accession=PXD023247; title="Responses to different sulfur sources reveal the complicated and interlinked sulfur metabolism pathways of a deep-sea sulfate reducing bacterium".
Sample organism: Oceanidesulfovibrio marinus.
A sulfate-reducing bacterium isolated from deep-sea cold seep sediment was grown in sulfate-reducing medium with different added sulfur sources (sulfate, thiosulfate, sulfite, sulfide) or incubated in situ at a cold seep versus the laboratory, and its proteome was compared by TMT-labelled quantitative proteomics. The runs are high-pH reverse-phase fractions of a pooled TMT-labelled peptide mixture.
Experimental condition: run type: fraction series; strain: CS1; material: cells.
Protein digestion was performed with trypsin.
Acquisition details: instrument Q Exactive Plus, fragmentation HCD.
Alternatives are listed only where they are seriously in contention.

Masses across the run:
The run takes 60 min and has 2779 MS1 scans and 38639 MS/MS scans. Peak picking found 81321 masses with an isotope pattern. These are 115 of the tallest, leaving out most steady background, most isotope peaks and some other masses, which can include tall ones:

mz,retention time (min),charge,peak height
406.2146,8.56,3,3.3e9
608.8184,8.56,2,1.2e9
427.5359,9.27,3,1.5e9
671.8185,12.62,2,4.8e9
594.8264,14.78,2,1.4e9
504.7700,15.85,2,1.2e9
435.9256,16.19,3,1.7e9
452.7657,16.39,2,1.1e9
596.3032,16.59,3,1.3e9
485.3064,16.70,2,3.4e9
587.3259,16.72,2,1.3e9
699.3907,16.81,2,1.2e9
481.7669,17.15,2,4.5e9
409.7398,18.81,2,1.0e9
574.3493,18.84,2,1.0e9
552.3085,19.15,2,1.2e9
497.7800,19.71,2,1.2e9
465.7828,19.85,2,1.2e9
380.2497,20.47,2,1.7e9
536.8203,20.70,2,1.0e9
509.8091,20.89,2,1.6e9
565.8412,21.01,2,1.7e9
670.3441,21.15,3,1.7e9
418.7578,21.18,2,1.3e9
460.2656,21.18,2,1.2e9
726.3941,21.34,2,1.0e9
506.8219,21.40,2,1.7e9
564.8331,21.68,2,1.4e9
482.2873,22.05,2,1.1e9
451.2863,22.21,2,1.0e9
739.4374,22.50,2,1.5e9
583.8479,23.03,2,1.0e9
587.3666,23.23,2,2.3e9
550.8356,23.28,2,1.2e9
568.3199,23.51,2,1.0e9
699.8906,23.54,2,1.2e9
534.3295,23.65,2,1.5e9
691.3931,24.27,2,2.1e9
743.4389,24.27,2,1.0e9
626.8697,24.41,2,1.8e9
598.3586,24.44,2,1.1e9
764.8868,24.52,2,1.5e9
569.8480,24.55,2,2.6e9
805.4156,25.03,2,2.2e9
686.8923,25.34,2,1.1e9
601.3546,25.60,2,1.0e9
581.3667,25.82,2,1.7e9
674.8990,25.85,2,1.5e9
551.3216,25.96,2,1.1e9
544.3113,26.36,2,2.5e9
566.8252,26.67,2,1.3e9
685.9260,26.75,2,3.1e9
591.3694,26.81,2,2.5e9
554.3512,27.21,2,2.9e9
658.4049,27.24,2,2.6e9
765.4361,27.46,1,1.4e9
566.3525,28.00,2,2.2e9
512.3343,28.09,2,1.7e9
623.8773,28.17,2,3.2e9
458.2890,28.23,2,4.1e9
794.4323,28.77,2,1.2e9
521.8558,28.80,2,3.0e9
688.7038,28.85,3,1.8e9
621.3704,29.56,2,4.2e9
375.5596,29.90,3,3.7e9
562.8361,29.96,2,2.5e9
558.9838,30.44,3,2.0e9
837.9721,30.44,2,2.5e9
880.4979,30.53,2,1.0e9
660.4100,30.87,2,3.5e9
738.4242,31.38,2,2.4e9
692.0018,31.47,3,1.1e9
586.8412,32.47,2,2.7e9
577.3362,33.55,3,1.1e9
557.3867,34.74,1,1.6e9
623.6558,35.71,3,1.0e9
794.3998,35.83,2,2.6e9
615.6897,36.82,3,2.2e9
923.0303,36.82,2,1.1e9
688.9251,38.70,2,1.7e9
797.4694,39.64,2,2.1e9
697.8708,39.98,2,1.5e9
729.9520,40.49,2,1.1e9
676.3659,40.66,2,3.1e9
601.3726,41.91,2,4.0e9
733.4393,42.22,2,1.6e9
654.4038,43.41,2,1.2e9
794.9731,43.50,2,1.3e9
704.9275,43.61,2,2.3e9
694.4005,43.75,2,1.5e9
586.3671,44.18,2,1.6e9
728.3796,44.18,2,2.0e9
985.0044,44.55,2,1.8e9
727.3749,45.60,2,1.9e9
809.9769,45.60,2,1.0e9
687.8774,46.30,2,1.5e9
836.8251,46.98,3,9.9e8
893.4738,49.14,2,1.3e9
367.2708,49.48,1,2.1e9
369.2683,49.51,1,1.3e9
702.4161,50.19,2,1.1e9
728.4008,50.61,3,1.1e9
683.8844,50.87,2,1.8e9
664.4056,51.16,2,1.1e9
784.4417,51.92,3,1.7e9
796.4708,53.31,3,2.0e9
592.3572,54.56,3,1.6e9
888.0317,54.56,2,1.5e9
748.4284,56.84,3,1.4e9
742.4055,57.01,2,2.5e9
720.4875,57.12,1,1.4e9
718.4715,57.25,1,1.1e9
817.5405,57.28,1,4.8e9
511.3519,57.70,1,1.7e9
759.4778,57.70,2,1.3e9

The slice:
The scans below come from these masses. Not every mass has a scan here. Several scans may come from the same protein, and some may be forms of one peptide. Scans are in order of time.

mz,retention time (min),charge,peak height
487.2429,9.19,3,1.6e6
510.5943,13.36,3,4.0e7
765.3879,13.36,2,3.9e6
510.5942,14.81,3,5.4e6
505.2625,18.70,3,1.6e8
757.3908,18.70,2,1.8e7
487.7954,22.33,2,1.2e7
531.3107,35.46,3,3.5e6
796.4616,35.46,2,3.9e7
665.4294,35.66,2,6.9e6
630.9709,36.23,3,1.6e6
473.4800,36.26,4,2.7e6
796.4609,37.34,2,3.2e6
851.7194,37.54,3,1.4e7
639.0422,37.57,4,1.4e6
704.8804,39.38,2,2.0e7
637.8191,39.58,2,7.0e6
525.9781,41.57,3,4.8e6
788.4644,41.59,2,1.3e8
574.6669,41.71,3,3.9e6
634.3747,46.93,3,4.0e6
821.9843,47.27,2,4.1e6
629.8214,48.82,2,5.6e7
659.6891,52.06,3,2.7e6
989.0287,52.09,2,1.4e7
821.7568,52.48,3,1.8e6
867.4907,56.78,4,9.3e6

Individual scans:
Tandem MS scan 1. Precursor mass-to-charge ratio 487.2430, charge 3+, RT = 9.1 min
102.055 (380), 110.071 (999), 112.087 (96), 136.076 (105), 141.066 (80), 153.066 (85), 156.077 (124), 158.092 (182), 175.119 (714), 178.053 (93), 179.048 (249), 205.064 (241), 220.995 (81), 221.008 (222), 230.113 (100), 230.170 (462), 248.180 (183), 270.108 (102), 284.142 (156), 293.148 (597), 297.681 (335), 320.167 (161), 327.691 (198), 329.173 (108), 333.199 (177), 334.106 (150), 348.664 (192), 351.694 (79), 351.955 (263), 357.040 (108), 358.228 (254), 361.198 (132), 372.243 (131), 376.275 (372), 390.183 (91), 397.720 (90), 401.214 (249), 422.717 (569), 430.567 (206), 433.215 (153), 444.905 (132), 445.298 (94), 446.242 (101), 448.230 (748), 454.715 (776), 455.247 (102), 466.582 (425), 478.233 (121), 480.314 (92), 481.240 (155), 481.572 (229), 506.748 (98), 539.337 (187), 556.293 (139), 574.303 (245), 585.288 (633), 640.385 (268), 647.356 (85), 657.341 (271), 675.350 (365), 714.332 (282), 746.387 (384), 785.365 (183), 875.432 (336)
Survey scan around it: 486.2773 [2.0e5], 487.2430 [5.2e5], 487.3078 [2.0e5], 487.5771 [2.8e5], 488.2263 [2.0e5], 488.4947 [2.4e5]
What each peak is:
  102.055 imm(E)
  110.071 imm(H)
  112.087 imm(R-NH3)
  158.092 y1-NH3
  175.119 y1
  230.170 tag ion
  284.142 y4-H2O++
  293.148 y4++
  348.664 y5-H2O++
  358.228 b1
  361.198 y2
  448.230 y3
  481.240 parent-H2O+++
  481.572 parent-H2O+++ iso1
  506.748 b7++
  556.293 b3-H2O
  574.303 b3
  585.288 y4
  647.356 a4
  657.341 b4-H2O
  675.350 b4
  714.332 y5
  746.387 b5
  785.365 y6
  875.432 b6
Best match: (+229.16)-QESTAEHSWR
Match probability: 99%
Alternative assignments: n/a
Protein: 5'-deoxynucleotidase (DQK91_10725, A0A6P1ZFV6)

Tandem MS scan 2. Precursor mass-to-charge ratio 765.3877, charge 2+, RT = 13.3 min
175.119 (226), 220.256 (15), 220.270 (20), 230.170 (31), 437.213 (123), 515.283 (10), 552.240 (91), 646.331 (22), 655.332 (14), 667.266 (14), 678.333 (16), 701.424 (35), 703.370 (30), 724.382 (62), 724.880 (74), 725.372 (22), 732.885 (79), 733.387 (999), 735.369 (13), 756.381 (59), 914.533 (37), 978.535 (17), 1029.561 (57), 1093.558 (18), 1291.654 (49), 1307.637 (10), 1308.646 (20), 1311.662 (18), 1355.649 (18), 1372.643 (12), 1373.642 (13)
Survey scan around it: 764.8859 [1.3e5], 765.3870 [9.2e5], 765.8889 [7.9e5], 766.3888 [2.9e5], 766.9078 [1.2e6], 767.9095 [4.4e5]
What each peak is:
  175.119 y1
  230.170 tag ion
  437.213 y3
  552.240 y4
  667.266 y5
  678.333 b7++
  733.387 parent-CH4SO++
  756.381 parent-H2O++
  914.533 b4-CH4SO
  978.535 b4
  1029.561 b5-CH4SO
  1093.558 b5
  1291.654 b7-CH4SO
  1355.649 b7
Best match: (+229.16)-M(+15.99)K(+229.16)EDDFDR
Match probability: 99%
Alternative assignments: n/a
Protein: 3-oxoacyl-[acyl-carrier-protein] reductase (fabG, A0ABX6NDE0)

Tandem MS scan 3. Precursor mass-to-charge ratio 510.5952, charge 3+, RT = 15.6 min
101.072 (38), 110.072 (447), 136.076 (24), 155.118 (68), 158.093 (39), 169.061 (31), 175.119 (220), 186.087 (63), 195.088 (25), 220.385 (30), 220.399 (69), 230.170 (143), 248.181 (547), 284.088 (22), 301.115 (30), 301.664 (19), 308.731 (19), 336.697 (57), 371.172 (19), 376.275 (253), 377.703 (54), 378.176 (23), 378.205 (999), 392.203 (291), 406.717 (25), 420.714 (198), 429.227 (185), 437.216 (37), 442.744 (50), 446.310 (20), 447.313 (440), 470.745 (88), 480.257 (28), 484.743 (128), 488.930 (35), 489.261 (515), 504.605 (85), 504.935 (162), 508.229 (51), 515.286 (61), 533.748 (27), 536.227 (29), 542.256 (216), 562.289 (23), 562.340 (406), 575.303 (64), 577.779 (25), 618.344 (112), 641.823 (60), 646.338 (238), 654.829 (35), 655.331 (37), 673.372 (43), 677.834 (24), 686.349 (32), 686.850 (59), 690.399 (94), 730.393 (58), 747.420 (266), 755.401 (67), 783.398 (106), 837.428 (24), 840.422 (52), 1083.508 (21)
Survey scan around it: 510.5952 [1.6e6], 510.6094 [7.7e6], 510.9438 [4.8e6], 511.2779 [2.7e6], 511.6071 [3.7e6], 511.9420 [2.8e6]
What each peak is:
  158.093 y1-NH3
  175.119 y1
  230.170 tag ion
  437.216 y3
  489.261 parent-CH4SO+++
Best match: (+229.16)-M(+15.99)K(+229.16)EDDFDR
Match probability: 85%
Alternative assignments: something else (confidence 15%)
Protein: 3-oxoacyl-[acyl-carrier-protein] reductase (fabG, A0ABX6NDE0)

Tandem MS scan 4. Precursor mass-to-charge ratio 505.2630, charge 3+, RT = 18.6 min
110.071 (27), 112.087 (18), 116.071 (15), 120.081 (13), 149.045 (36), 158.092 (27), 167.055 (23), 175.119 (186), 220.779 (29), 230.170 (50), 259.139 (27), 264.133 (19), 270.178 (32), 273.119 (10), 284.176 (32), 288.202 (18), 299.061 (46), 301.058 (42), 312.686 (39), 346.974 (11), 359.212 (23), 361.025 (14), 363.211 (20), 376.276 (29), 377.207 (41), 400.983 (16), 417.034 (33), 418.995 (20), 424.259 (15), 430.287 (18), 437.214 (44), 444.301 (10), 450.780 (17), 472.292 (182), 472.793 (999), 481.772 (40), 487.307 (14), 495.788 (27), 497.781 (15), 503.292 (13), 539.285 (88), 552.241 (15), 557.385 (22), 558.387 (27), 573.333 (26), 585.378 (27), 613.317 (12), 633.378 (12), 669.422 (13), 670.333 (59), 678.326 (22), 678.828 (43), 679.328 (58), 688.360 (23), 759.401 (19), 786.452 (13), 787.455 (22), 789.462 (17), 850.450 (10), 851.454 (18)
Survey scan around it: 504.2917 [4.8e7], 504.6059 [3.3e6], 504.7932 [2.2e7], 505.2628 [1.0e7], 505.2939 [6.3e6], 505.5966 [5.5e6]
Relative to scan 2, the neutral mass is about 15.99 Da lighter. Shared peaks include that scan's y1, y3 and y4. Moved by the same mass, divided by the ion's charge: scan 2's b7++ to 670.333.
What each peak is:
  112.087 imm(R-NH3)
  120.081 imm(F)
  158.092 y1-NH3
  175.119 y1
  230.170 tag ion
  273.119 y2-NH3
  424.259 b3++
  437.214 y3
  481.772 b4++
  539.285 b5++
  552.241 y4
  670.333 b7++
Best match: (+229.16)-MK(+229.16)EDDFDR
Match probability: 98%
Alternative assignments: n/a
Protein: 3-oxoacyl-[acyl-carrier-protein] reductase (fabG, A0ABX6NDE0)

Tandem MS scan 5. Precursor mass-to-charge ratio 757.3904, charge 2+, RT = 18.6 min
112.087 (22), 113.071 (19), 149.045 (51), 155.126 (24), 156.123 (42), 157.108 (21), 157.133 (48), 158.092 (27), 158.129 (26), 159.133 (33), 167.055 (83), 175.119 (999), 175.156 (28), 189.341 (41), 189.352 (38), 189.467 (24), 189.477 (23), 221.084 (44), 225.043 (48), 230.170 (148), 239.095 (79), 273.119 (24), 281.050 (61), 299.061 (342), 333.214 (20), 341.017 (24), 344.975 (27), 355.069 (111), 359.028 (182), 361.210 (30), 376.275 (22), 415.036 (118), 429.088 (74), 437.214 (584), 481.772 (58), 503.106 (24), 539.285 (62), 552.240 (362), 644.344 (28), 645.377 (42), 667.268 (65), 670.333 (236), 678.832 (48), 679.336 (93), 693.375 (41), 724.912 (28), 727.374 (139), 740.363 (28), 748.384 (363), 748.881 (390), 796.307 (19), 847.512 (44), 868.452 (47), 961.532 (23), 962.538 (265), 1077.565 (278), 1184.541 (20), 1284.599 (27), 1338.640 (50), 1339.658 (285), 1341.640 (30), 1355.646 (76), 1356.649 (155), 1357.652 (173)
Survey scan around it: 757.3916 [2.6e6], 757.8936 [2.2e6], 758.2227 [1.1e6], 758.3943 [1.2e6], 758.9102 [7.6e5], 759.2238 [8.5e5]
The same neutral mass as scan 4, at another charge and at about the same time. The peaks in common include that scan's b4++, b5++, b7++, y1, y3 and y4.
What each peak is:
  112.087 imm(R-NH3)
  157.108 y1-H2O
  158.092 y1-NH3
  175.119 y1
  230.170 tag ion
  273.119 y2-NH3
  333.214 a1
  361.210 b1
  437.214 y3
  481.772 b4++
  539.285 b5++
  552.240 y4
  667.268 y5
  670.333 b7++
  748.384 parent-H2O++
  748.881 parent-NH3++
  796.307 y6
  847.512 b3
  962.538 b4
  1077.565 b5
  1339.658 b7
Best match: (+229.16)-MK(+229.16)EDDFDR
Match probability: 99%
Alternative assignments: n/a
Protein: 3-oxoacyl-[acyl-carrier-protein] reductase (fabG, A0ABX6NDE0)

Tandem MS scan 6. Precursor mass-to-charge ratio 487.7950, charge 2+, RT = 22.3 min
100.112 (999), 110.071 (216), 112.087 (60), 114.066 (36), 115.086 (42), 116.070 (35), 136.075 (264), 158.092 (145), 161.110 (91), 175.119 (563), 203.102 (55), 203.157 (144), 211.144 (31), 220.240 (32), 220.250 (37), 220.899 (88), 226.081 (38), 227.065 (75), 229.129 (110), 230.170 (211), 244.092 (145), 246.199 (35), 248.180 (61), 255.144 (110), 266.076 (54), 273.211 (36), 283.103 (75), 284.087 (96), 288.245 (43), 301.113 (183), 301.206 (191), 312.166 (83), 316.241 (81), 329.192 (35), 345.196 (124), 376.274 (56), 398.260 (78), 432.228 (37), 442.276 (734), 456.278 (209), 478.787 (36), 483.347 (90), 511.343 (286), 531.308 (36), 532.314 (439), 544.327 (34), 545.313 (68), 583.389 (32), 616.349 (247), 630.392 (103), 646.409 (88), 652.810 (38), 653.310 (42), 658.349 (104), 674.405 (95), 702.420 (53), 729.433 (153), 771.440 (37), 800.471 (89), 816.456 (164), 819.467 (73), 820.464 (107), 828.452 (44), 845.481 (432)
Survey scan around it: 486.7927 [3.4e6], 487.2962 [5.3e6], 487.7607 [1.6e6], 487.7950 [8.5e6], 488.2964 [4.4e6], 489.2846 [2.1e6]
What each peak is:
  112.087 imm(R-NH3)
  158.092 y1-NH3
  175.119 y1
  229.129 y2-NH3
  230.170 tag ion
  345.196 b1
  432.228 b2
  478.787 parent-H2O++
  545.313 b3
  616.349 b4
  630.392 y6
  729.433 b5
  800.471 b6
Best match: (+229.16)-DSLALAR
Match probability: 99%
Alternative assignments: n/a
Protein: TIGR00269 family protein (DQK91_20170, A0A6P1ZCD0)

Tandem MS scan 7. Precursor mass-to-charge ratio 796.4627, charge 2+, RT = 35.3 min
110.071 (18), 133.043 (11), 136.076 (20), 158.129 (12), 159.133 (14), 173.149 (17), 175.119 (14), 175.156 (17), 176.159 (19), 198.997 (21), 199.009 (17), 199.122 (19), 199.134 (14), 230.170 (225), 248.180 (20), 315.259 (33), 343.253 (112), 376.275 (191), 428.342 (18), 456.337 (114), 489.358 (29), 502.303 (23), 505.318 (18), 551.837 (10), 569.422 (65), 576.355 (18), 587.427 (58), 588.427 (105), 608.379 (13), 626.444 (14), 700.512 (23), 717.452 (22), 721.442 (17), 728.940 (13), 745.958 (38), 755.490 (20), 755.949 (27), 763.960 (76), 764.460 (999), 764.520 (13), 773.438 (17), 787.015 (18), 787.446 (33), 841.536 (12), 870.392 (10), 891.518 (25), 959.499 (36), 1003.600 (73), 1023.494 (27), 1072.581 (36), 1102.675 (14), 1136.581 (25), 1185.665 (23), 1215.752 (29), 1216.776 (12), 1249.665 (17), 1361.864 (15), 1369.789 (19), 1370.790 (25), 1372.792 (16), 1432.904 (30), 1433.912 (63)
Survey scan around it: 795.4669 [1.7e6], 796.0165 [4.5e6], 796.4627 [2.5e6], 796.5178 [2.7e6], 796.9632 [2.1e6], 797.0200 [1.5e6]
What each peak is:
  230.170 tag ion
  315.259 a1
  343.253 b1
  376.275 y1
  428.342 a2
  456.337 b2
  505.318 y2
  569.422 b3
  576.355 y3
  626.444 b4
  755.490 b5
  764.460 parent-CH4SO++
  773.438 y5-CH4SO
  787.446 parent-H2O++
  959.499 y7-CH4SO
  1023.494 y7
  1072.581 y8-CH4SO
  1136.581 y8
  1185.665 y9-CH4SO
  1249.665 y9
Best match: (+229.16)-LIIGENM(+15.99)AEK(+229.16)
Match probability: 99%
Alternative assignments: n/a
Protein: Cell shape-determining protein MreB (mreB, A0A6P1ZIH9)

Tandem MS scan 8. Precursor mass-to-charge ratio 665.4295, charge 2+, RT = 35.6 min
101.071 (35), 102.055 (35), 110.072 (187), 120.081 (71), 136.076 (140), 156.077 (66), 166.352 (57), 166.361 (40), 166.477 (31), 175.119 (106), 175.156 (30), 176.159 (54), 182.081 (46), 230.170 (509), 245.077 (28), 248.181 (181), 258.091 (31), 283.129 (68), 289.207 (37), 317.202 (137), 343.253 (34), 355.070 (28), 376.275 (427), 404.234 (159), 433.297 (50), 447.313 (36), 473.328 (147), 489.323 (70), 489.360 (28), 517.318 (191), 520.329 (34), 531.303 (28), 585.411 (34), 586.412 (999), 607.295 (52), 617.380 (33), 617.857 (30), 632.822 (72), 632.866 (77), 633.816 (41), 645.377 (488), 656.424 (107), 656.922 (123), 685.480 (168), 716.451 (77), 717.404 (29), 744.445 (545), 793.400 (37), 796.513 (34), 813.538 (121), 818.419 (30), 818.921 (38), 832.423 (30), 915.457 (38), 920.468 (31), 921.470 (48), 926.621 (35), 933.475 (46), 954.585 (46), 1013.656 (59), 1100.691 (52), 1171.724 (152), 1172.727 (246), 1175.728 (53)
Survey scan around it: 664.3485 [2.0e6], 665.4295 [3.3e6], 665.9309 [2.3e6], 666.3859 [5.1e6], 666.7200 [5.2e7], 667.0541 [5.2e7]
What each peak is:
  101.071 imm(Q)
  230.170 tag ion
  289.207 a1
  317.202 b1
  376.275 y1
  404.234 b2
  489.323 a3
  489.360 y2
  517.318 b3
  586.412 y3
  617.380 a4
  645.377 b4
  656.424 parent-H2O++
  656.922 parent-NH3++
  685.480 y4
  716.451 a5
  744.445 b5
  796.513 y5-NH3
  813.538 y5
  926.621 y6
  954.585 b7
  1013.656 y7
Best match: (+229.16)-SSIQVPLK(+229.16)
Match probability: 99%
Alternative assignments: n/a
Protein: ABC transporter permease (E8L03_18690, A0ABX6NLG6)

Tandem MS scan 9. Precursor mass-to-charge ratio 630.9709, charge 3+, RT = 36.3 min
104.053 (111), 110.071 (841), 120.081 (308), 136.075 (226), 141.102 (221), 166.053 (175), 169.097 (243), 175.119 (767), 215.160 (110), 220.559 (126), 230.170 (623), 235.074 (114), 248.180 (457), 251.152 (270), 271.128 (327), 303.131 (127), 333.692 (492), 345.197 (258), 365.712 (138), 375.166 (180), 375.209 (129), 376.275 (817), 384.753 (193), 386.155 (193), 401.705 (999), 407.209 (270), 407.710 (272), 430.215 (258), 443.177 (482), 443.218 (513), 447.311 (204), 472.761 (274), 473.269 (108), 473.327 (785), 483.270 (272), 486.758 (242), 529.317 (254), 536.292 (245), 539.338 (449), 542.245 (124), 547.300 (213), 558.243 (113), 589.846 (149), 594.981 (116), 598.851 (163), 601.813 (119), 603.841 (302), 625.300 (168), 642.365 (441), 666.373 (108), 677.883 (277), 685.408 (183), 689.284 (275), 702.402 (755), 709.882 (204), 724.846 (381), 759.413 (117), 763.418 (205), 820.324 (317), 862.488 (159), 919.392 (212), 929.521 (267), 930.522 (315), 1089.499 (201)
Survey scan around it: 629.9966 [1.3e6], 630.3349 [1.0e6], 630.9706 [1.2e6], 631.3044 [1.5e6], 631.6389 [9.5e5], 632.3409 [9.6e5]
What each peak is:
  104.053 imm(M)
  110.071 imm(H)
  175.119 y1
  230.170 tag ion
  251.152 b2++
  401.705 b4++
  430.215 b5++
  443.218 y3
  486.758 b6++
  536.292 b7++
  558.243 y4
  601.813 b8++
  625.300 parent-NH3+++
  689.284 y5
  724.846 b10++
  820.324 y6
  919.392 y7
  1089.499 y9
Best match: (+229.16)-RDWDGIVMMDMHR
Match probability: 99%
Alternative assignments: n/a
Protein: 4Fe-4S dicluster domain-containing protein (E8L03_20395, A0ABX6NLN1)

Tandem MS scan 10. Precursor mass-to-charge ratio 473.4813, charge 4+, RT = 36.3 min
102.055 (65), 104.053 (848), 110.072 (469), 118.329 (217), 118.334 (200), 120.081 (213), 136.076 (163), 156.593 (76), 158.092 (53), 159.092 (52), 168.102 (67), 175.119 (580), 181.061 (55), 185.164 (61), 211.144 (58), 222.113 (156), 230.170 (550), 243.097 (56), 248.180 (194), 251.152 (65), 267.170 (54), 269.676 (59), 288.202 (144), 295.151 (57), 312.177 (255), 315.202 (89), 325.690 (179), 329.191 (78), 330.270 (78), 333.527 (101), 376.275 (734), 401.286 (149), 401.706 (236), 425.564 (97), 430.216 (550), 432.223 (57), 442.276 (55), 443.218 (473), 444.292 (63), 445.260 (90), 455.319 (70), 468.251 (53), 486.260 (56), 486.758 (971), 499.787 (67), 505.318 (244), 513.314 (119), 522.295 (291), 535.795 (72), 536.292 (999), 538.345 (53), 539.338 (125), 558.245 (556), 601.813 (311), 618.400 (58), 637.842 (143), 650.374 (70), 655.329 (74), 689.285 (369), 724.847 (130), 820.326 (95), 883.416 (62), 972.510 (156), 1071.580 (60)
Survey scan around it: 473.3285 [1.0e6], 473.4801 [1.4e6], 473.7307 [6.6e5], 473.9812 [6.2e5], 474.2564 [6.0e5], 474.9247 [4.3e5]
The same neutral mass as scan 9, at another charge and at about the same time. Shared peaks include scan 9's b7++, b8++, b10++, y1, y3, y4, y5 and y6.
What each peak is:
  104.053 imm(M)
  110.072 imm(H)
  156.593 y2++
  158.092 y1-NH3
  159.092 imm(W)
  175.119 y1
  222.113 y3++
  230.170 tag ion
  251.152 b2++
  295.151 y2-NH3
  312.177 y2
  401.706 b4++
  430.216 b5++
  443.218 y3
  486.758 b6++
  536.292 b7++
  558.245 y4
  601.813 b8++
  689.285 y5
  724.847 b10++
  820.326 y6
  972.510 b6
  1071.580 b7
Best match: (+229.16)-RDWDGIVMMDMHR
Match probability: 99%
Alternative assignments: n/a
Protein: 4Fe-4S dicluster domain-containing protein (E8L03_20395, A0ABX6NLN1)

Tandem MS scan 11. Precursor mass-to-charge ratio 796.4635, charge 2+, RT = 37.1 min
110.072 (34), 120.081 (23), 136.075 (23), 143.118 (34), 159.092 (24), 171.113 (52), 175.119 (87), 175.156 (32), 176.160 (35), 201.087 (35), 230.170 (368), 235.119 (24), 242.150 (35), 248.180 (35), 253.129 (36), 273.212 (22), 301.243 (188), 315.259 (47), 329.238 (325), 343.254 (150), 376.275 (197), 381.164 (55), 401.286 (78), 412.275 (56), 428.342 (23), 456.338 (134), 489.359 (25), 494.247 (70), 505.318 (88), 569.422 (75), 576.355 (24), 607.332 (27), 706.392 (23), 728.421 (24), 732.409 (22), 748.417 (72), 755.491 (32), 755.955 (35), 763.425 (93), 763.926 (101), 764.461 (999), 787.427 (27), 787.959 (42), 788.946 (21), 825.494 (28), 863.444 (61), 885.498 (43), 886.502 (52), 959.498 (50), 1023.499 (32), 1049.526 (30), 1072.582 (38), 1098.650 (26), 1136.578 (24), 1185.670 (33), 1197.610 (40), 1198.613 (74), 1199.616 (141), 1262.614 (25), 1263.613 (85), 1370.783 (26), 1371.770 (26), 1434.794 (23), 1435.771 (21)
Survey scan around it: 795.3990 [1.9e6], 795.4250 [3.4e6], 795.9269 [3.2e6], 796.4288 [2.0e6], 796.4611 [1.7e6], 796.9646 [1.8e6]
The same precursor as scan 7, but 2 min later. Shared peaks include that scan's b2, b3, b5, y1, y2, y3, y7 and y8.
What each peak is:
  230.170 tag ion
  315.259 a1
  343.254 b1
  376.275 y1
  428.342 a2
  456.338 b2
  505.318 y2
  569.422 b3
  576.355 y3
  755.491 b5
  764.461 parent-CH4SO++
  959.498 y7-CH4SO
  1023.499 y7
  1072.582 y8-CH4SO
  1136.578 y8
  1185.670 y9-CH4SO
  1199.616 b9-NH3
Best match: (+229.16)-LIIGENM(+15.99)AEK(+229.16)
Match probability: 99%
Alternative assignments: n/a
Protein: Cell shape-determining protein MreB (mreB, A0A6P1ZIH9)

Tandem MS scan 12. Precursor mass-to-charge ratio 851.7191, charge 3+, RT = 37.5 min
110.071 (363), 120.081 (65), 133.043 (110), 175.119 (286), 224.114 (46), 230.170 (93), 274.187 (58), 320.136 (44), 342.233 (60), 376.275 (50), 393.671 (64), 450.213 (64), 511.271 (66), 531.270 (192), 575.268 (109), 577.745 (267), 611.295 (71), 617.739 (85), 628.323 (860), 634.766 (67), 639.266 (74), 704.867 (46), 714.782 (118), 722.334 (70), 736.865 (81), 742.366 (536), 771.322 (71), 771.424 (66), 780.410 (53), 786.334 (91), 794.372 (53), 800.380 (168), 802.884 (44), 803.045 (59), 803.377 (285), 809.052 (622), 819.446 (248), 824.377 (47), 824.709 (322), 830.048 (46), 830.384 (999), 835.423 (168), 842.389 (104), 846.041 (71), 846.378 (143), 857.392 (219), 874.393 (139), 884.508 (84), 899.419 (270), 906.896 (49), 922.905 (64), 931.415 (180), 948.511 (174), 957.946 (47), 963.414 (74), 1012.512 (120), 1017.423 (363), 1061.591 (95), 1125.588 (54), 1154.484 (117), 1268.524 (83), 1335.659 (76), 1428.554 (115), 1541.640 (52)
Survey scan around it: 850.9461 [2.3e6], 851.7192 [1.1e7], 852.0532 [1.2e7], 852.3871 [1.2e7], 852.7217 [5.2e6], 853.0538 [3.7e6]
What each peak is:
  110.071 imm(H)
  120.081 imm(F)
  133.043 imm(C(cam))
  175.119 y1
  230.170 tag ion
  274.187 y2
  531.270 y4
  575.268 b3-CH4SO
  577.745 y9++
  611.295 y5-NH3
  628.323 y5
  634.766 y10++
  639.266 b3
  714.782 y11++
  722.334 b4-CH4SO
  742.366 y6
  771.322 y12++
  786.334 b4
  830.384 parent-CH4SO+++
  835.423 b5-CH4SO
  846.041 parent-NH3+++
  846.378 parent-NH3+++ iso1
  857.392 y7
  899.419 b5
  948.511 b6-CH4SO
  957.946 y15++
  963.414 b13++
  1012.512 b6
  1017.423 y8
  1061.591 b7-CH4SO
  1125.588 b7
  1154.484 y9
  1268.524 y10
  1335.659 b9-CH4SO
  1428.554 y11
  1541.640 y12
Best match: (+229.16)-M(+15.99)M(+15.99)DFLLLC(+57.02)NHC(+57.02)DNPPC(+57.02)VR
Match probability: 99%
Alternative assignments: n/a
Protein: 4Fe-4S dicluster domain-containing protein (E8L03_20395, A0ABX6NLN1)

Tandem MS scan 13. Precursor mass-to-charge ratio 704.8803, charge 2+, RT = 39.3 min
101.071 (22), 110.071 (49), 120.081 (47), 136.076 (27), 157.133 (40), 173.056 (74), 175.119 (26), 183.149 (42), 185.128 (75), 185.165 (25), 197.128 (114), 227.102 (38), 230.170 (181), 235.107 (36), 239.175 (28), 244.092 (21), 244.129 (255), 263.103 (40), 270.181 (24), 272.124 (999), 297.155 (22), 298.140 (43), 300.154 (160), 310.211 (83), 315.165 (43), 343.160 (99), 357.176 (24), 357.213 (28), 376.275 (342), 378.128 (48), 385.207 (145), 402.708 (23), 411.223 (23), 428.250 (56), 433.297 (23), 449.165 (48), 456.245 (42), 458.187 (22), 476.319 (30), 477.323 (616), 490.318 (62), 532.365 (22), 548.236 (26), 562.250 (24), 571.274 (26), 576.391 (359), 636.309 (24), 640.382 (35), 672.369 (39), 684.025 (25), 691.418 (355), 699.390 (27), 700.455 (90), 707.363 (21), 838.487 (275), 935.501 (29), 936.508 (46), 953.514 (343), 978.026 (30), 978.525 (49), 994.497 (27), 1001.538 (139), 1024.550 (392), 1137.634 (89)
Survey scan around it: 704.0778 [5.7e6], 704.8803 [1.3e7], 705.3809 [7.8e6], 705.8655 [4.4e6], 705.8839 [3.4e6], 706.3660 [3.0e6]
What each peak is:
  120.081 imm(F)
  157.133 internal-IA-CO
  173.056 b2
  185.128 internal-IA
  230.170 tag ion
  235.107 internal-DF-CO
  244.129 a3
  263.103 internal-DF
  270.181 internal-GVI
  272.124 b3
  300.154 internal-IAD
  357.213 a4
  376.275 y1
  378.128 internal-DFD
  385.207 b4
  428.250 a5
  449.165 internal-ADFD
  456.245 b5
  477.323 y2
  571.274 b6
  576.391 y3
  691.418 y4
  838.487 y5
  935.501 y6-H2O
  953.514 y6
  1024.550 y7
  1137.634 y8
Best match: DGVIADFDVTK(+229.16)
Match probability: 99%
Alternative assignments: n/a
Protein: Cell shape-determining protein MreB (mreB, A0A6P1ZIH9)

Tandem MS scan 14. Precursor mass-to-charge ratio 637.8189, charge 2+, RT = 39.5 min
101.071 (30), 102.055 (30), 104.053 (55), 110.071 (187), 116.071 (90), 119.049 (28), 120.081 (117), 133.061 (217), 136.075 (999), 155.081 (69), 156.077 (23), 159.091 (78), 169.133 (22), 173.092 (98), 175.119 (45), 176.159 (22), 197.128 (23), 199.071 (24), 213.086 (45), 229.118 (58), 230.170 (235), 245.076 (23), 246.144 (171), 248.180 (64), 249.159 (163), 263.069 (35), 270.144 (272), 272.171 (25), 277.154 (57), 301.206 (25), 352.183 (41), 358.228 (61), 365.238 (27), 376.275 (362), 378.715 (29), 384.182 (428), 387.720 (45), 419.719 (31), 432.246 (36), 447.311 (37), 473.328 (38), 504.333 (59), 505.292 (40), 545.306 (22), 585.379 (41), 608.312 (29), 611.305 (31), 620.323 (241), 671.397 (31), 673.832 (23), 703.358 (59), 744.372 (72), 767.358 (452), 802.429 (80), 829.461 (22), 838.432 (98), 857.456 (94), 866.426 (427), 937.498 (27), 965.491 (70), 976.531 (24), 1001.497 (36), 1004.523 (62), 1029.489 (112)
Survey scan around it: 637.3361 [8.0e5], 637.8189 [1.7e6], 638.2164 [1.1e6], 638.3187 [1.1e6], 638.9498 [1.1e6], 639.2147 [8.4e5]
What each peak is:
  104.053 imm(M)
  120.081 imm(F)
  133.061 y1
  136.075 imm(Y)
  229.118 y2-NH3
  230.170 tag ion
  246.144 y2
  249.159 internal-YI-CO
  263.069 internal-DM(+15.99)
  277.154 internal-YI
  358.228 b2
  505.292 b3
  620.323 b4
  703.358 b5-CH4SO
  767.358 b5
  802.429 b6-CH4SO
  838.432 a6
  866.426 b6
  965.491 b7-CH4SO
  1001.497 a7
  1029.489 b7
Best match: (+229.16)-GAFDM(+15.99)VYIN
Match probability: 95%
Alternative assignments: n/a
Protein: Cell shape-determining protein MreB (mreB, A0A6P1ZIH9)
Looks chimeric with: (+229.16)-AEQGELFPGP (2+, m/z 637.34): y1 116.071, y2 173.092, y3 270.144, b5 744.372, b6 857.456, b7 1004.523

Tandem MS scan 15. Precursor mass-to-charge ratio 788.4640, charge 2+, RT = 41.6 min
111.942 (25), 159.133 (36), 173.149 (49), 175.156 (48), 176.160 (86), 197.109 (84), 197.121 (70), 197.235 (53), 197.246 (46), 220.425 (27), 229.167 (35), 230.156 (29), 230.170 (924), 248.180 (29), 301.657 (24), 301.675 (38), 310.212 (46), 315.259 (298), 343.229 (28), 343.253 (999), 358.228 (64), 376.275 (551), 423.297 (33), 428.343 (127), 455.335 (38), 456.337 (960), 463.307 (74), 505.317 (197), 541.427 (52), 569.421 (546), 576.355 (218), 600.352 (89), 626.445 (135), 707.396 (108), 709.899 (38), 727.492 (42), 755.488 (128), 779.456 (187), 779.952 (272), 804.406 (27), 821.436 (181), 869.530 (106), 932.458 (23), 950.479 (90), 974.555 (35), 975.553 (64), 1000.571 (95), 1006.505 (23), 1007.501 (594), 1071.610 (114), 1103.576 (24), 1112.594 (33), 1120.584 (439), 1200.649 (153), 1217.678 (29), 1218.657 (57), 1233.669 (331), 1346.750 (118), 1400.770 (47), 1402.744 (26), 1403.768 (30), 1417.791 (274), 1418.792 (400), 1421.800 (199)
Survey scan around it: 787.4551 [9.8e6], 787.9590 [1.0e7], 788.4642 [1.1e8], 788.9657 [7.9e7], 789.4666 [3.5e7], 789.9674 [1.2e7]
Relative to scan 7, this peptide measures about 16.00 Da lighter. The peaks in common include that scan's b1, b2, b3, b4, b5, y1, y2 and y3. Shifted by that mass: that scan's y7 to 1007.501, y8 to 1120.584, y9 to 1233.669.
What each peak is:
  230.170 tag ion
  315.259 a1
  343.253 b1
  376.275 y1
  428.343 a2
  456.337 b2
  505.317 y2
  541.427 a3
  569.421 b3
  576.355 y3
  626.445 b4
  707.396 y4
  727.492 a5
  755.488 b5
  779.456 parent-H2O++
  779.952 parent-NH3++
  804.406 y5-NH3
  821.436 y5
  869.530 b6
  950.479 y6
  1000.571 b7
  1007.501 y7
  1071.610 b8
  1120.584 y8
  1200.649 b9
  1233.669 y9
Best match: (+229.16)-LIIGENMAEK(+229.16)
Match probability: 99%
Alternative assignments: n/a
Protein: Cell shape-determining protein MreB (mreB, A0A6P1ZIH9)

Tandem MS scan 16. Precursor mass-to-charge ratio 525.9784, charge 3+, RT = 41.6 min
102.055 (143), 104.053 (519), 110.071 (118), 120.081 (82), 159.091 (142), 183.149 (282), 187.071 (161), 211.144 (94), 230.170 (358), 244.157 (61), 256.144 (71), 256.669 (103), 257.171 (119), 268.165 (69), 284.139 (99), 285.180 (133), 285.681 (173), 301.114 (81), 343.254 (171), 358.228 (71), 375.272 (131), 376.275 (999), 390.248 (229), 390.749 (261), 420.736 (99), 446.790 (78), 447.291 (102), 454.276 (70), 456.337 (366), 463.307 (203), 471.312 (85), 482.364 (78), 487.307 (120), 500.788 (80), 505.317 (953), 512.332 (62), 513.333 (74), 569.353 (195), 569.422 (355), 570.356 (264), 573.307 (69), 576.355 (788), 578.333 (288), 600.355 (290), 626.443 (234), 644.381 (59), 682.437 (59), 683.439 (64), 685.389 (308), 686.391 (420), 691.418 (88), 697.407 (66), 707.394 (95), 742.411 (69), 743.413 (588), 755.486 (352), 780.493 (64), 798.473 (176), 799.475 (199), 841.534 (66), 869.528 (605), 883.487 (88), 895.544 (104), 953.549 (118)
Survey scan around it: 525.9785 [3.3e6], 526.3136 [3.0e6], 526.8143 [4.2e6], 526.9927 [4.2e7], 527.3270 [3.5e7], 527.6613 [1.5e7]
The same neutral mass as scan 15, in a different charge state and at about the same time. Recurring here: scan 15's b3, b4, b5, b6, y1, y2, y3 and y4.
What each peak is:
  102.055 imm(E)
  104.053 imm(M)
  187.071 internal-GE
  230.170 tag ion
  244.157 y2-H2O++
  301.114 internal-GEN
  343.254 b1
  376.275 y1
  456.337 b2
  487.307 y2-H2O
  505.317 y2
  569.422 b3
  576.355 y3
  626.443 b4
  707.394 y4
  755.486 b5
  841.534 a6
  869.528 b6
Best match: (+229.16)-LIIGENMAEK(+229.16)
Match probability: 99%
Alternative assignments: n/a
Protein: Cell shape-determining protein MreB (mreB, A0A6P1ZIH9)

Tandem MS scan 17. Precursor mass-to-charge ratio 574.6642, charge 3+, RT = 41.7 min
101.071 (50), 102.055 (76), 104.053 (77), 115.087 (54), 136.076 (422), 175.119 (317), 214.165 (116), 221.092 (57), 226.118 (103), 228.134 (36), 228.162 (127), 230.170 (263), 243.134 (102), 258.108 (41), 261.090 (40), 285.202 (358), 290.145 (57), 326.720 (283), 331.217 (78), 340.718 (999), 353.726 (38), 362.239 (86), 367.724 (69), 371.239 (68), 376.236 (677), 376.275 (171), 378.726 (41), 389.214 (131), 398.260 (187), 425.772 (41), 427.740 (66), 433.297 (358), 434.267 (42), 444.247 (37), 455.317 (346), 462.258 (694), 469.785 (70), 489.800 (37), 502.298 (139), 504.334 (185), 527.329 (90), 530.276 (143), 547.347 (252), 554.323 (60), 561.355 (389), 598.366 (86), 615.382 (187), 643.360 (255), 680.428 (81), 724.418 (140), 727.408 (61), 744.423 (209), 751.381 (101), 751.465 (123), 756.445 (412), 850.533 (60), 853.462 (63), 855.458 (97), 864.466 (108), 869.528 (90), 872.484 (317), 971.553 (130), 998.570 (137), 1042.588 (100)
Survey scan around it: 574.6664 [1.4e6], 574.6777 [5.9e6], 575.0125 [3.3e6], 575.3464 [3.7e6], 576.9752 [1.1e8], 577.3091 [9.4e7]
What each peak is:
  101.071 imm(Q)
  102.055 imm(E)
  136.076 imm(Y)
  230.170 tag ion
  376.275 y1
  433.297 y2
  504.334 y3
  530.276 b3
  561.355 y4
  643.360 b4
  724.418 y5
  756.445 b5
  853.462 y6
  869.528 b6
  998.570 b7
Best match: (+229.16)-GQDLLLEYGAGK(+229.16)
Match probability: 99%
Alternative assignments: n/a
Protein: Putative heavy-metal chelation domain-containing protein (E8L03_06370, A0ABX6NE22)

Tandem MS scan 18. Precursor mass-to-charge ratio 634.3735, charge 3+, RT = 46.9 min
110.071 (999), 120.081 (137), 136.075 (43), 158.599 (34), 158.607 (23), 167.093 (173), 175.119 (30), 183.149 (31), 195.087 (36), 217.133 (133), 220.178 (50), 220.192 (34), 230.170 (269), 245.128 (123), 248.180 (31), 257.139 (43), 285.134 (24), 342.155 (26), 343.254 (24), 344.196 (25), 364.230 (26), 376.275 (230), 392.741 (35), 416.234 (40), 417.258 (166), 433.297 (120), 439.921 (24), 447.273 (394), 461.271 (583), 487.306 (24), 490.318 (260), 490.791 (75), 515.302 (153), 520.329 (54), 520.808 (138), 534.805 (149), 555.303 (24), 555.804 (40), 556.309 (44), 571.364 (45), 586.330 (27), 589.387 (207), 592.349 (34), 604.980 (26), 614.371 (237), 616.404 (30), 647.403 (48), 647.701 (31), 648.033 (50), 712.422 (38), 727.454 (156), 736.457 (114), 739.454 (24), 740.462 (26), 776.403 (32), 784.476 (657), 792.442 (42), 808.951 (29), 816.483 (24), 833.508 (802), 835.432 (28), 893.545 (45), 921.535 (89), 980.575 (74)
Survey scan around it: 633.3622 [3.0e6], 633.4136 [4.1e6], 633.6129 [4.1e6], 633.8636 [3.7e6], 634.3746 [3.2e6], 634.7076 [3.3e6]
What each peak is:
  110.071 imm(H)
  120.081 imm(F)
  167.093 internal-GH-CO
  195.087 internal-GH
  217.133 internal-FP-CO
  230.170 tag ion
  245.128 internal-FP
  257.139 internal-HF-CO
  285.134 internal-HF
  342.155 internal-GHF
  344.196 internal-PFV
  376.275 y1
  416.234 b2
  417.258 y5++
  461.271 b7++
  487.306 a3
  490.318 y2
  490.791 y6++
  515.302 b3
  534.805 b8++
  589.387 y3
  614.371 b4
  727.454 b5
  736.457 y4
  784.476 b6
  816.483 y5-NH3
  833.508 y5
  893.545 a7
  921.535 b7
  980.575 y6
Best match: (+229.16)-DAVVIGHFPFVNK(+229.16)
Match probability: 99%
Alternative assignments: n/a
Protein: Putative heavy-metal chelation domain-containing protein (E8L03_06370, A0ABX6NE22)

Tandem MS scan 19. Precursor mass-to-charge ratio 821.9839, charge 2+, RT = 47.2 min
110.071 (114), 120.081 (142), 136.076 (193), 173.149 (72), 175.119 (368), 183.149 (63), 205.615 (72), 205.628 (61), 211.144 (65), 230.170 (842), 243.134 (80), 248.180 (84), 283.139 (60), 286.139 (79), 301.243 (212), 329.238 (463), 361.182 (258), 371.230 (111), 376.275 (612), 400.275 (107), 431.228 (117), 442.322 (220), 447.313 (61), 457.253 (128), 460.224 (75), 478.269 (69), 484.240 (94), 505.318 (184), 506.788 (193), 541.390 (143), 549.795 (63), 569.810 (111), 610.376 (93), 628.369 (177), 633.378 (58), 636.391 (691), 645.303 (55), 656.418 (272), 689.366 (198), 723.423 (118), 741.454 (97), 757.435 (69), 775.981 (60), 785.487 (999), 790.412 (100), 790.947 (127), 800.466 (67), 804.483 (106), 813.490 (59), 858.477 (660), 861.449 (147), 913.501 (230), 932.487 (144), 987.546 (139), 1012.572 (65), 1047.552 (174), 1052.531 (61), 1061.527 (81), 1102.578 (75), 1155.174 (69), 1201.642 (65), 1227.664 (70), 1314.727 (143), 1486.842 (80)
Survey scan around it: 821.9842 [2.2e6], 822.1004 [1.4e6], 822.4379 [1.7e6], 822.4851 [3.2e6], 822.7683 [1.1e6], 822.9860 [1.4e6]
What each peak is:
  175.119 y1
  230.170 tag ion
  301.243 a1
  329.238 b1
  442.322 b2
  541.390 b3
  656.418 b4
  785.487 y7
  858.477 b6
  987.546 y9
  1102.578 y10
  1201.642 y11
  1314.727 y12
Best match: (+229.16)-VLVDSDPLTTVVR
Match probability: 99%
Alternative assignments: n/a
Protein: Cell shape-determining protein MreB (mreB, A0A6P1ZIH9)

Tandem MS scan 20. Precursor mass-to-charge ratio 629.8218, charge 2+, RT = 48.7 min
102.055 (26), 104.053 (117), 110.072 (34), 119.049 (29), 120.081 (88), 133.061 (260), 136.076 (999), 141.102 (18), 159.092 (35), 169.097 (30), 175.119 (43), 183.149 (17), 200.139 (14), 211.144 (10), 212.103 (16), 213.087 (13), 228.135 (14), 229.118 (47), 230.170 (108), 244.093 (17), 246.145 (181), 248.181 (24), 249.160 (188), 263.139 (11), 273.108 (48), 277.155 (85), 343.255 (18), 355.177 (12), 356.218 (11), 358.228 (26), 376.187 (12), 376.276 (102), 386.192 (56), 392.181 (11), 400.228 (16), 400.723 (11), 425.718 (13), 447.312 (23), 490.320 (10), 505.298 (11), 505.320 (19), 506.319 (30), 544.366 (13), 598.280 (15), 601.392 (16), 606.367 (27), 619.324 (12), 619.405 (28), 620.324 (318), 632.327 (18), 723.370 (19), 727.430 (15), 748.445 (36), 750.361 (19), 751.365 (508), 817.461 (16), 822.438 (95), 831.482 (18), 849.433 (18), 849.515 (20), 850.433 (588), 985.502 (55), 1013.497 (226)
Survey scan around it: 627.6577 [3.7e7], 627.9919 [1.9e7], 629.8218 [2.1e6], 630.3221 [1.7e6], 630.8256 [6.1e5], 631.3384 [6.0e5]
Relative to scan 14, this peptide measures about 15.99 Da lighter. Shared peaks include that scan's b2, b3, b4, y1 and y2. Moved by the same mass: scan 14's b5 to 751.365, b6 to 850.433, b7 to 1013.497.
What each peak is:
  104.053 imm(M)
  120.081 imm(F)
  133.061 y1
  136.076 imm(Y)
  228.135 y2-H2O
  229.118 y2-NH3
  230.170 tag ion
  246.145 y2
  249.160 internal-YI-CO
  263.139 internal-VY
  277.155 internal-YI
  358.228 b2
  392.181 y3-NH3
  505.298 b3
  620.324 b4
  723.370 a5
  751.365 b5
  822.438 a6
  850.433 b6
  985.502 a7
  1013.497 b7
Best match: (+229.16)-GAFDMVYIN
Match probability: 95%
Alternative assignments: n/a
Protein: Cell shape-determining protein MreB (mreB, A0A6P1ZIH9)
Looks chimeric with: (+229.16)-LYLETMENIYSNPNTEK(+229.16) (4+, m/z 630.08): y1 376.276, y2 505.320, b2 506.319, y3 606.367, b3 619.405, b4 748.445, y5 817.461

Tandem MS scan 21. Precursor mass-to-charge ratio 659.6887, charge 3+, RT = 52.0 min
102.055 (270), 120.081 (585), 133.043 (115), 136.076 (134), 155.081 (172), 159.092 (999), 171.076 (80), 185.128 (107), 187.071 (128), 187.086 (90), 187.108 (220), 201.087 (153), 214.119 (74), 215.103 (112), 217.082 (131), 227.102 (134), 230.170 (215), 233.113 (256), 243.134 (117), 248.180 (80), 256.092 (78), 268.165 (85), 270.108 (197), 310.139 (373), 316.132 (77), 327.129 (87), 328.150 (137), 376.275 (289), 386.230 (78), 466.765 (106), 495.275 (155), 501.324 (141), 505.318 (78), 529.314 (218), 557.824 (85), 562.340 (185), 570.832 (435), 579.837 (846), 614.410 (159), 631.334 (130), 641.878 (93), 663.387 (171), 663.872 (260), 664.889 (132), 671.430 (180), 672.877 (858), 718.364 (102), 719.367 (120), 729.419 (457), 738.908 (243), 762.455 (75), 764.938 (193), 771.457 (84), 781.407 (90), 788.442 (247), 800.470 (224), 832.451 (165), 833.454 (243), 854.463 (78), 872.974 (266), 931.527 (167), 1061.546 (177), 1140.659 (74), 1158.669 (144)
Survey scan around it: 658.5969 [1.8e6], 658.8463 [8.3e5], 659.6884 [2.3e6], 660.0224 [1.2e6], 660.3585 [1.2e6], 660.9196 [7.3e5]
What each peak is:
  159.092 imm(W)
  215.103 y2-H2O
  230.170 tag ion
  233.113 y2
  529.314 b8++
  570.832 b9-H2O++
  579.837 b9++
  663.872 b10-H2O++
  672.877 b10++
  729.419 b11++
  764.938 b12++
  872.974 b14++
  1140.659 b9-H2O
  1158.669 b9
Best match: (+229.16)-RLDGVSSLTWLATDVD
Match probability: 85%
Alternative assignments: something else (confidence 15%)
Protein: Putative heavy-metal chelation domain-containing protein (E8L03_06370, A0ABX6NE22)

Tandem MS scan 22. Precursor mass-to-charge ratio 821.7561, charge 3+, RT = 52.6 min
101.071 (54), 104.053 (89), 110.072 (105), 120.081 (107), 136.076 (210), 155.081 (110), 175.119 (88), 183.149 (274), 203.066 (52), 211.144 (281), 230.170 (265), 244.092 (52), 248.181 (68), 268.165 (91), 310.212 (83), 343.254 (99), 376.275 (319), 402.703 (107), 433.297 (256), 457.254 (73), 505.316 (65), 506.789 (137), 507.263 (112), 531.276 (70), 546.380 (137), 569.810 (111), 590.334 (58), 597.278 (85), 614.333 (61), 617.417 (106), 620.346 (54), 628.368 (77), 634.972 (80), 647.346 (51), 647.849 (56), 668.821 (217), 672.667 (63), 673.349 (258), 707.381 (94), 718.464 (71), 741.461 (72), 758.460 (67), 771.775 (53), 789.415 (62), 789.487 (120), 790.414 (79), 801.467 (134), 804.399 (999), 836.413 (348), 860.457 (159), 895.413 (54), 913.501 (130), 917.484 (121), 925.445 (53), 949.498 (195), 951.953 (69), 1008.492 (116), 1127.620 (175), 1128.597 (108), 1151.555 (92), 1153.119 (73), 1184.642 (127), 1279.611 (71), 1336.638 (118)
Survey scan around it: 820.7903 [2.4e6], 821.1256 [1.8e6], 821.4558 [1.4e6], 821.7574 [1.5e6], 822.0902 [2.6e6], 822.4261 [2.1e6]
What each peak is:
  101.071 imm(Q)
  120.081 imm(F)
  136.076 imm(Y)
  155.081 internal-GP
  175.119 y1
  183.149 internal-PL-CO
  203.066 internal-SD
  211.144 internal-PL
  230.170 tag ion
  244.092 internal-DQ
  268.165 internal-GPL
  402.703 y8++
  507.263 y5
  531.276 b2
  647.849 y13-H2O++
  673.349 b4
  804.399 y8
  836.413 b5
  917.484 y9
  949.498 b6
  1127.620 y11
  1151.555 b8
  1184.642 y12
  1279.611 b9
  1336.638 b10
Best match: (+229.16)-WDAAYLSDQGPLLPAEGGFAR
Match probability: 99%
Alternative assignments: n/a
Protein: TIGR00269 family protein (DQK91_20170, A0A6P1ZCD0)

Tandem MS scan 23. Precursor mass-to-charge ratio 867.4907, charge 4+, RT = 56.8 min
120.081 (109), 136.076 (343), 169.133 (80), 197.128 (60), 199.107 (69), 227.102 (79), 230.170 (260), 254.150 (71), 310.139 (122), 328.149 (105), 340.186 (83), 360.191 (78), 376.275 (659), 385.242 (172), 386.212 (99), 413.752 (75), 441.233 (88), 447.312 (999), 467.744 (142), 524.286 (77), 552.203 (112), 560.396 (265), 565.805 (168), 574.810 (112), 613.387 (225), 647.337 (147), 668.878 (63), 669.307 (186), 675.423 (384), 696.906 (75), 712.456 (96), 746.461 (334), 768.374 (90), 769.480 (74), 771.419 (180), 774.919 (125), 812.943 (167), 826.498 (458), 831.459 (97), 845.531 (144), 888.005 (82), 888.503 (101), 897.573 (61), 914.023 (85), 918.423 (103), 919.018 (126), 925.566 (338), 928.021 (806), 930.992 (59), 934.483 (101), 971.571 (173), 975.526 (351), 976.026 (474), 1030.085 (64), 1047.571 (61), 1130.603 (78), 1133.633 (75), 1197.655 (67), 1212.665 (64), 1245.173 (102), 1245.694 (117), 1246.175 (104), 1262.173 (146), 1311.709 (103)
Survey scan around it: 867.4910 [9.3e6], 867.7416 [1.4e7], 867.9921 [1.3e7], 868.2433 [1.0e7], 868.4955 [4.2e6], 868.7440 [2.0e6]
What each peak is:
  136.076 imm(Y)
  199.107 internal-PE-CO
  227.102 internal-PE
  230.170 tag ion
  340.186 internal-PEL
  376.275 y1
  447.312 y2
  560.396 y3
  669.307 internal-PELAEE
  675.423 y4
  746.461 y5
  771.419 b5
  845.531 y6
  919.018 b12-H2O++
  928.021 b12++
  934.483 b6
  1047.571 b7
  1130.603 b8-H2O
  1197.655 b17++
  1262.173 b18++
  1311.709 b19++
Best match: (+229.16)-EGQQVYLTYVSK(+229.16)PELAEEVVADIAK(+229.16)
Match probability: 99%
Alternative assignments: n/a
Protein: 3-oxoacyl-[acyl-carrier-protein] reductase (fabG, A0ABX6NDE0)

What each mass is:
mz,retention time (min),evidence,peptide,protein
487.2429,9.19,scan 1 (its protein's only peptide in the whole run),(+229.16)-QESTAEHSWR,5'-deoxynucleotidase (A0A6P1ZFV6) (rests on one peptide)
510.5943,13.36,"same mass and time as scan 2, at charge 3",(+229.16)-M(+15.99)K(+229.16)EDDFDR,fabG
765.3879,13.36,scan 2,(+229.16)-M(+15.99)K(+229.16)EDDFDR,fabG
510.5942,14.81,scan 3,(+229.16)-M(+15.99)K(+229.16)EDDFDR,fabG
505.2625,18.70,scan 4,(+229.16)-MK(+229.16)EDDFDR,fabG
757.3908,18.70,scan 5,(+229.16)-MK(+229.16)EDDFDR,fabG
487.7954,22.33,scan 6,(+229.16)-DSLALAR,TIGR00269 family protein (A0A6P1ZCD0)
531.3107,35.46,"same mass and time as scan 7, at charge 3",(+229.16)-LIIGENM(+15.99)AEK(+229.16),mreB
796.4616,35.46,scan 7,(+229.16)-LIIGENM(+15.99)AEK(+229.16),mreB
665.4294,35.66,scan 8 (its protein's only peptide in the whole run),(+229.16)-SSIQVPLK(+229.16),ABC transporter permease (A0ABX6NLG6) (rests on one peptide)
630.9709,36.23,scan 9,(+229.16)-RDWDGIVMMDMHR,4Fe-4S dicluster domain-containing protein (A0ABX6NLN1)
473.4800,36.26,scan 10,(+229.16)-RDWDGIVMMDMHR,4Fe-4S dicluster domain-containing protein (A0ABX6NLN1)
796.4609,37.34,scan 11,(+229.16)-LIIGENM(+15.99)AEK(+229.16),mreB
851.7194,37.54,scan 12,(+229.16)-M(+15.99)M(+15.99)DFLLLC(+57.02)NHC(+57.02)DNPPC(+57.02)VR,4Fe-4S dicluster domain-containing protein (A0ABX6NLN1)
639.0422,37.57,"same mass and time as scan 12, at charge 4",(+229.16)-M(+15.99)M(+15.99)DFLLLC(+57.02)NHC(+57.02)DNPPC(+57.02)VR,4Fe-4S dicluster domain-containing protein (A0ABX6NLN1)
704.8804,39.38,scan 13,DGVIADFDVTK(+229.16),mreB
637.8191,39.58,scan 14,(+229.16)-GAFDM(+15.99)VYIN,mreB
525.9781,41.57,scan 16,(+229.16)-LIIGENMAEK(+229.16),mreB
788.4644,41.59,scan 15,(+229.16)-LIIGENMAEK(+229.16),mreB
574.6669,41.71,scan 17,(+229.16)-GQDLLLEYGAGK(+229.16),Putative heavy-metal chelation domain-containing protein (A0ABX6NE22)
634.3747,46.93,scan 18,(+229.16)-DAVVIGHFPFVNK(+229.16),Putative heavy-metal chelation domain-containing protein (A0ABX6NE22)
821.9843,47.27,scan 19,(+229.16)-VLVDSDPLTTVVR,mreB
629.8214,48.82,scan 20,(+229.16)-GAFDMVYIN,mreB
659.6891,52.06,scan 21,(+229.16)-RLDGVSSLTWLATDVD,Putative heavy-metal chelation domain-containing protein (A0ABX6NE22)
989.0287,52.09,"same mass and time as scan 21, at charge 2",(+229.16)-RLDGVSSLTWLATDVD,Putative heavy-metal chelation domain-containing protein (A0ABX6NE22)
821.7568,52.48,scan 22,(+229.16)-WDAAYLSDQGPLLPAEGGFAR,TIGR00269 family protein (A0A6P1ZCD0)
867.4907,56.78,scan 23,(+229.16)-EGQQVYLTYVSK(+229.16)PELAEEVVADIAK(+229.16),fabG

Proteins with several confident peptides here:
- Scans 2, 3, 4, 5 and 23: 2 peptides of 3-oxoacyl-[acyl-carrier-protein] reductase (fabG, A0ABX6NDE0). These scans cover residues 28-52 and 102-109 of its 247 residues.
- Scans 6 and 22: 2 peptides of TIGR00269 family protein (DQK91_20170, A0A6P1ZCD0). These scans cover residues 59-65 and 172-192 of its 303 residues.
- Scans 7, 11, 13, 14, 15, 16, 19 and 20: 4 peptides of Cell shape-determining protein MreB (mreB, A0A6P1ZIH9). These scans cover residues 75-85, 204-213, 311-323 and 333-341 of its 341 residues.
- Scans 9, 10 and 12: 2 peptides of 4Fe-4S dicluster domain-containing protein (E8L03_20395, A0ABX6NLN1). These scans cover residues 121-138 and 148-160 of its 266 residues.
- Scans 17, 18 and 21: 3 peptides of Putative heavy-metal chelation domain-containing protein (E8L03_06370, A0ABX6NE22). These scans cover residues 121-145 and 248-263 of its 263 residues.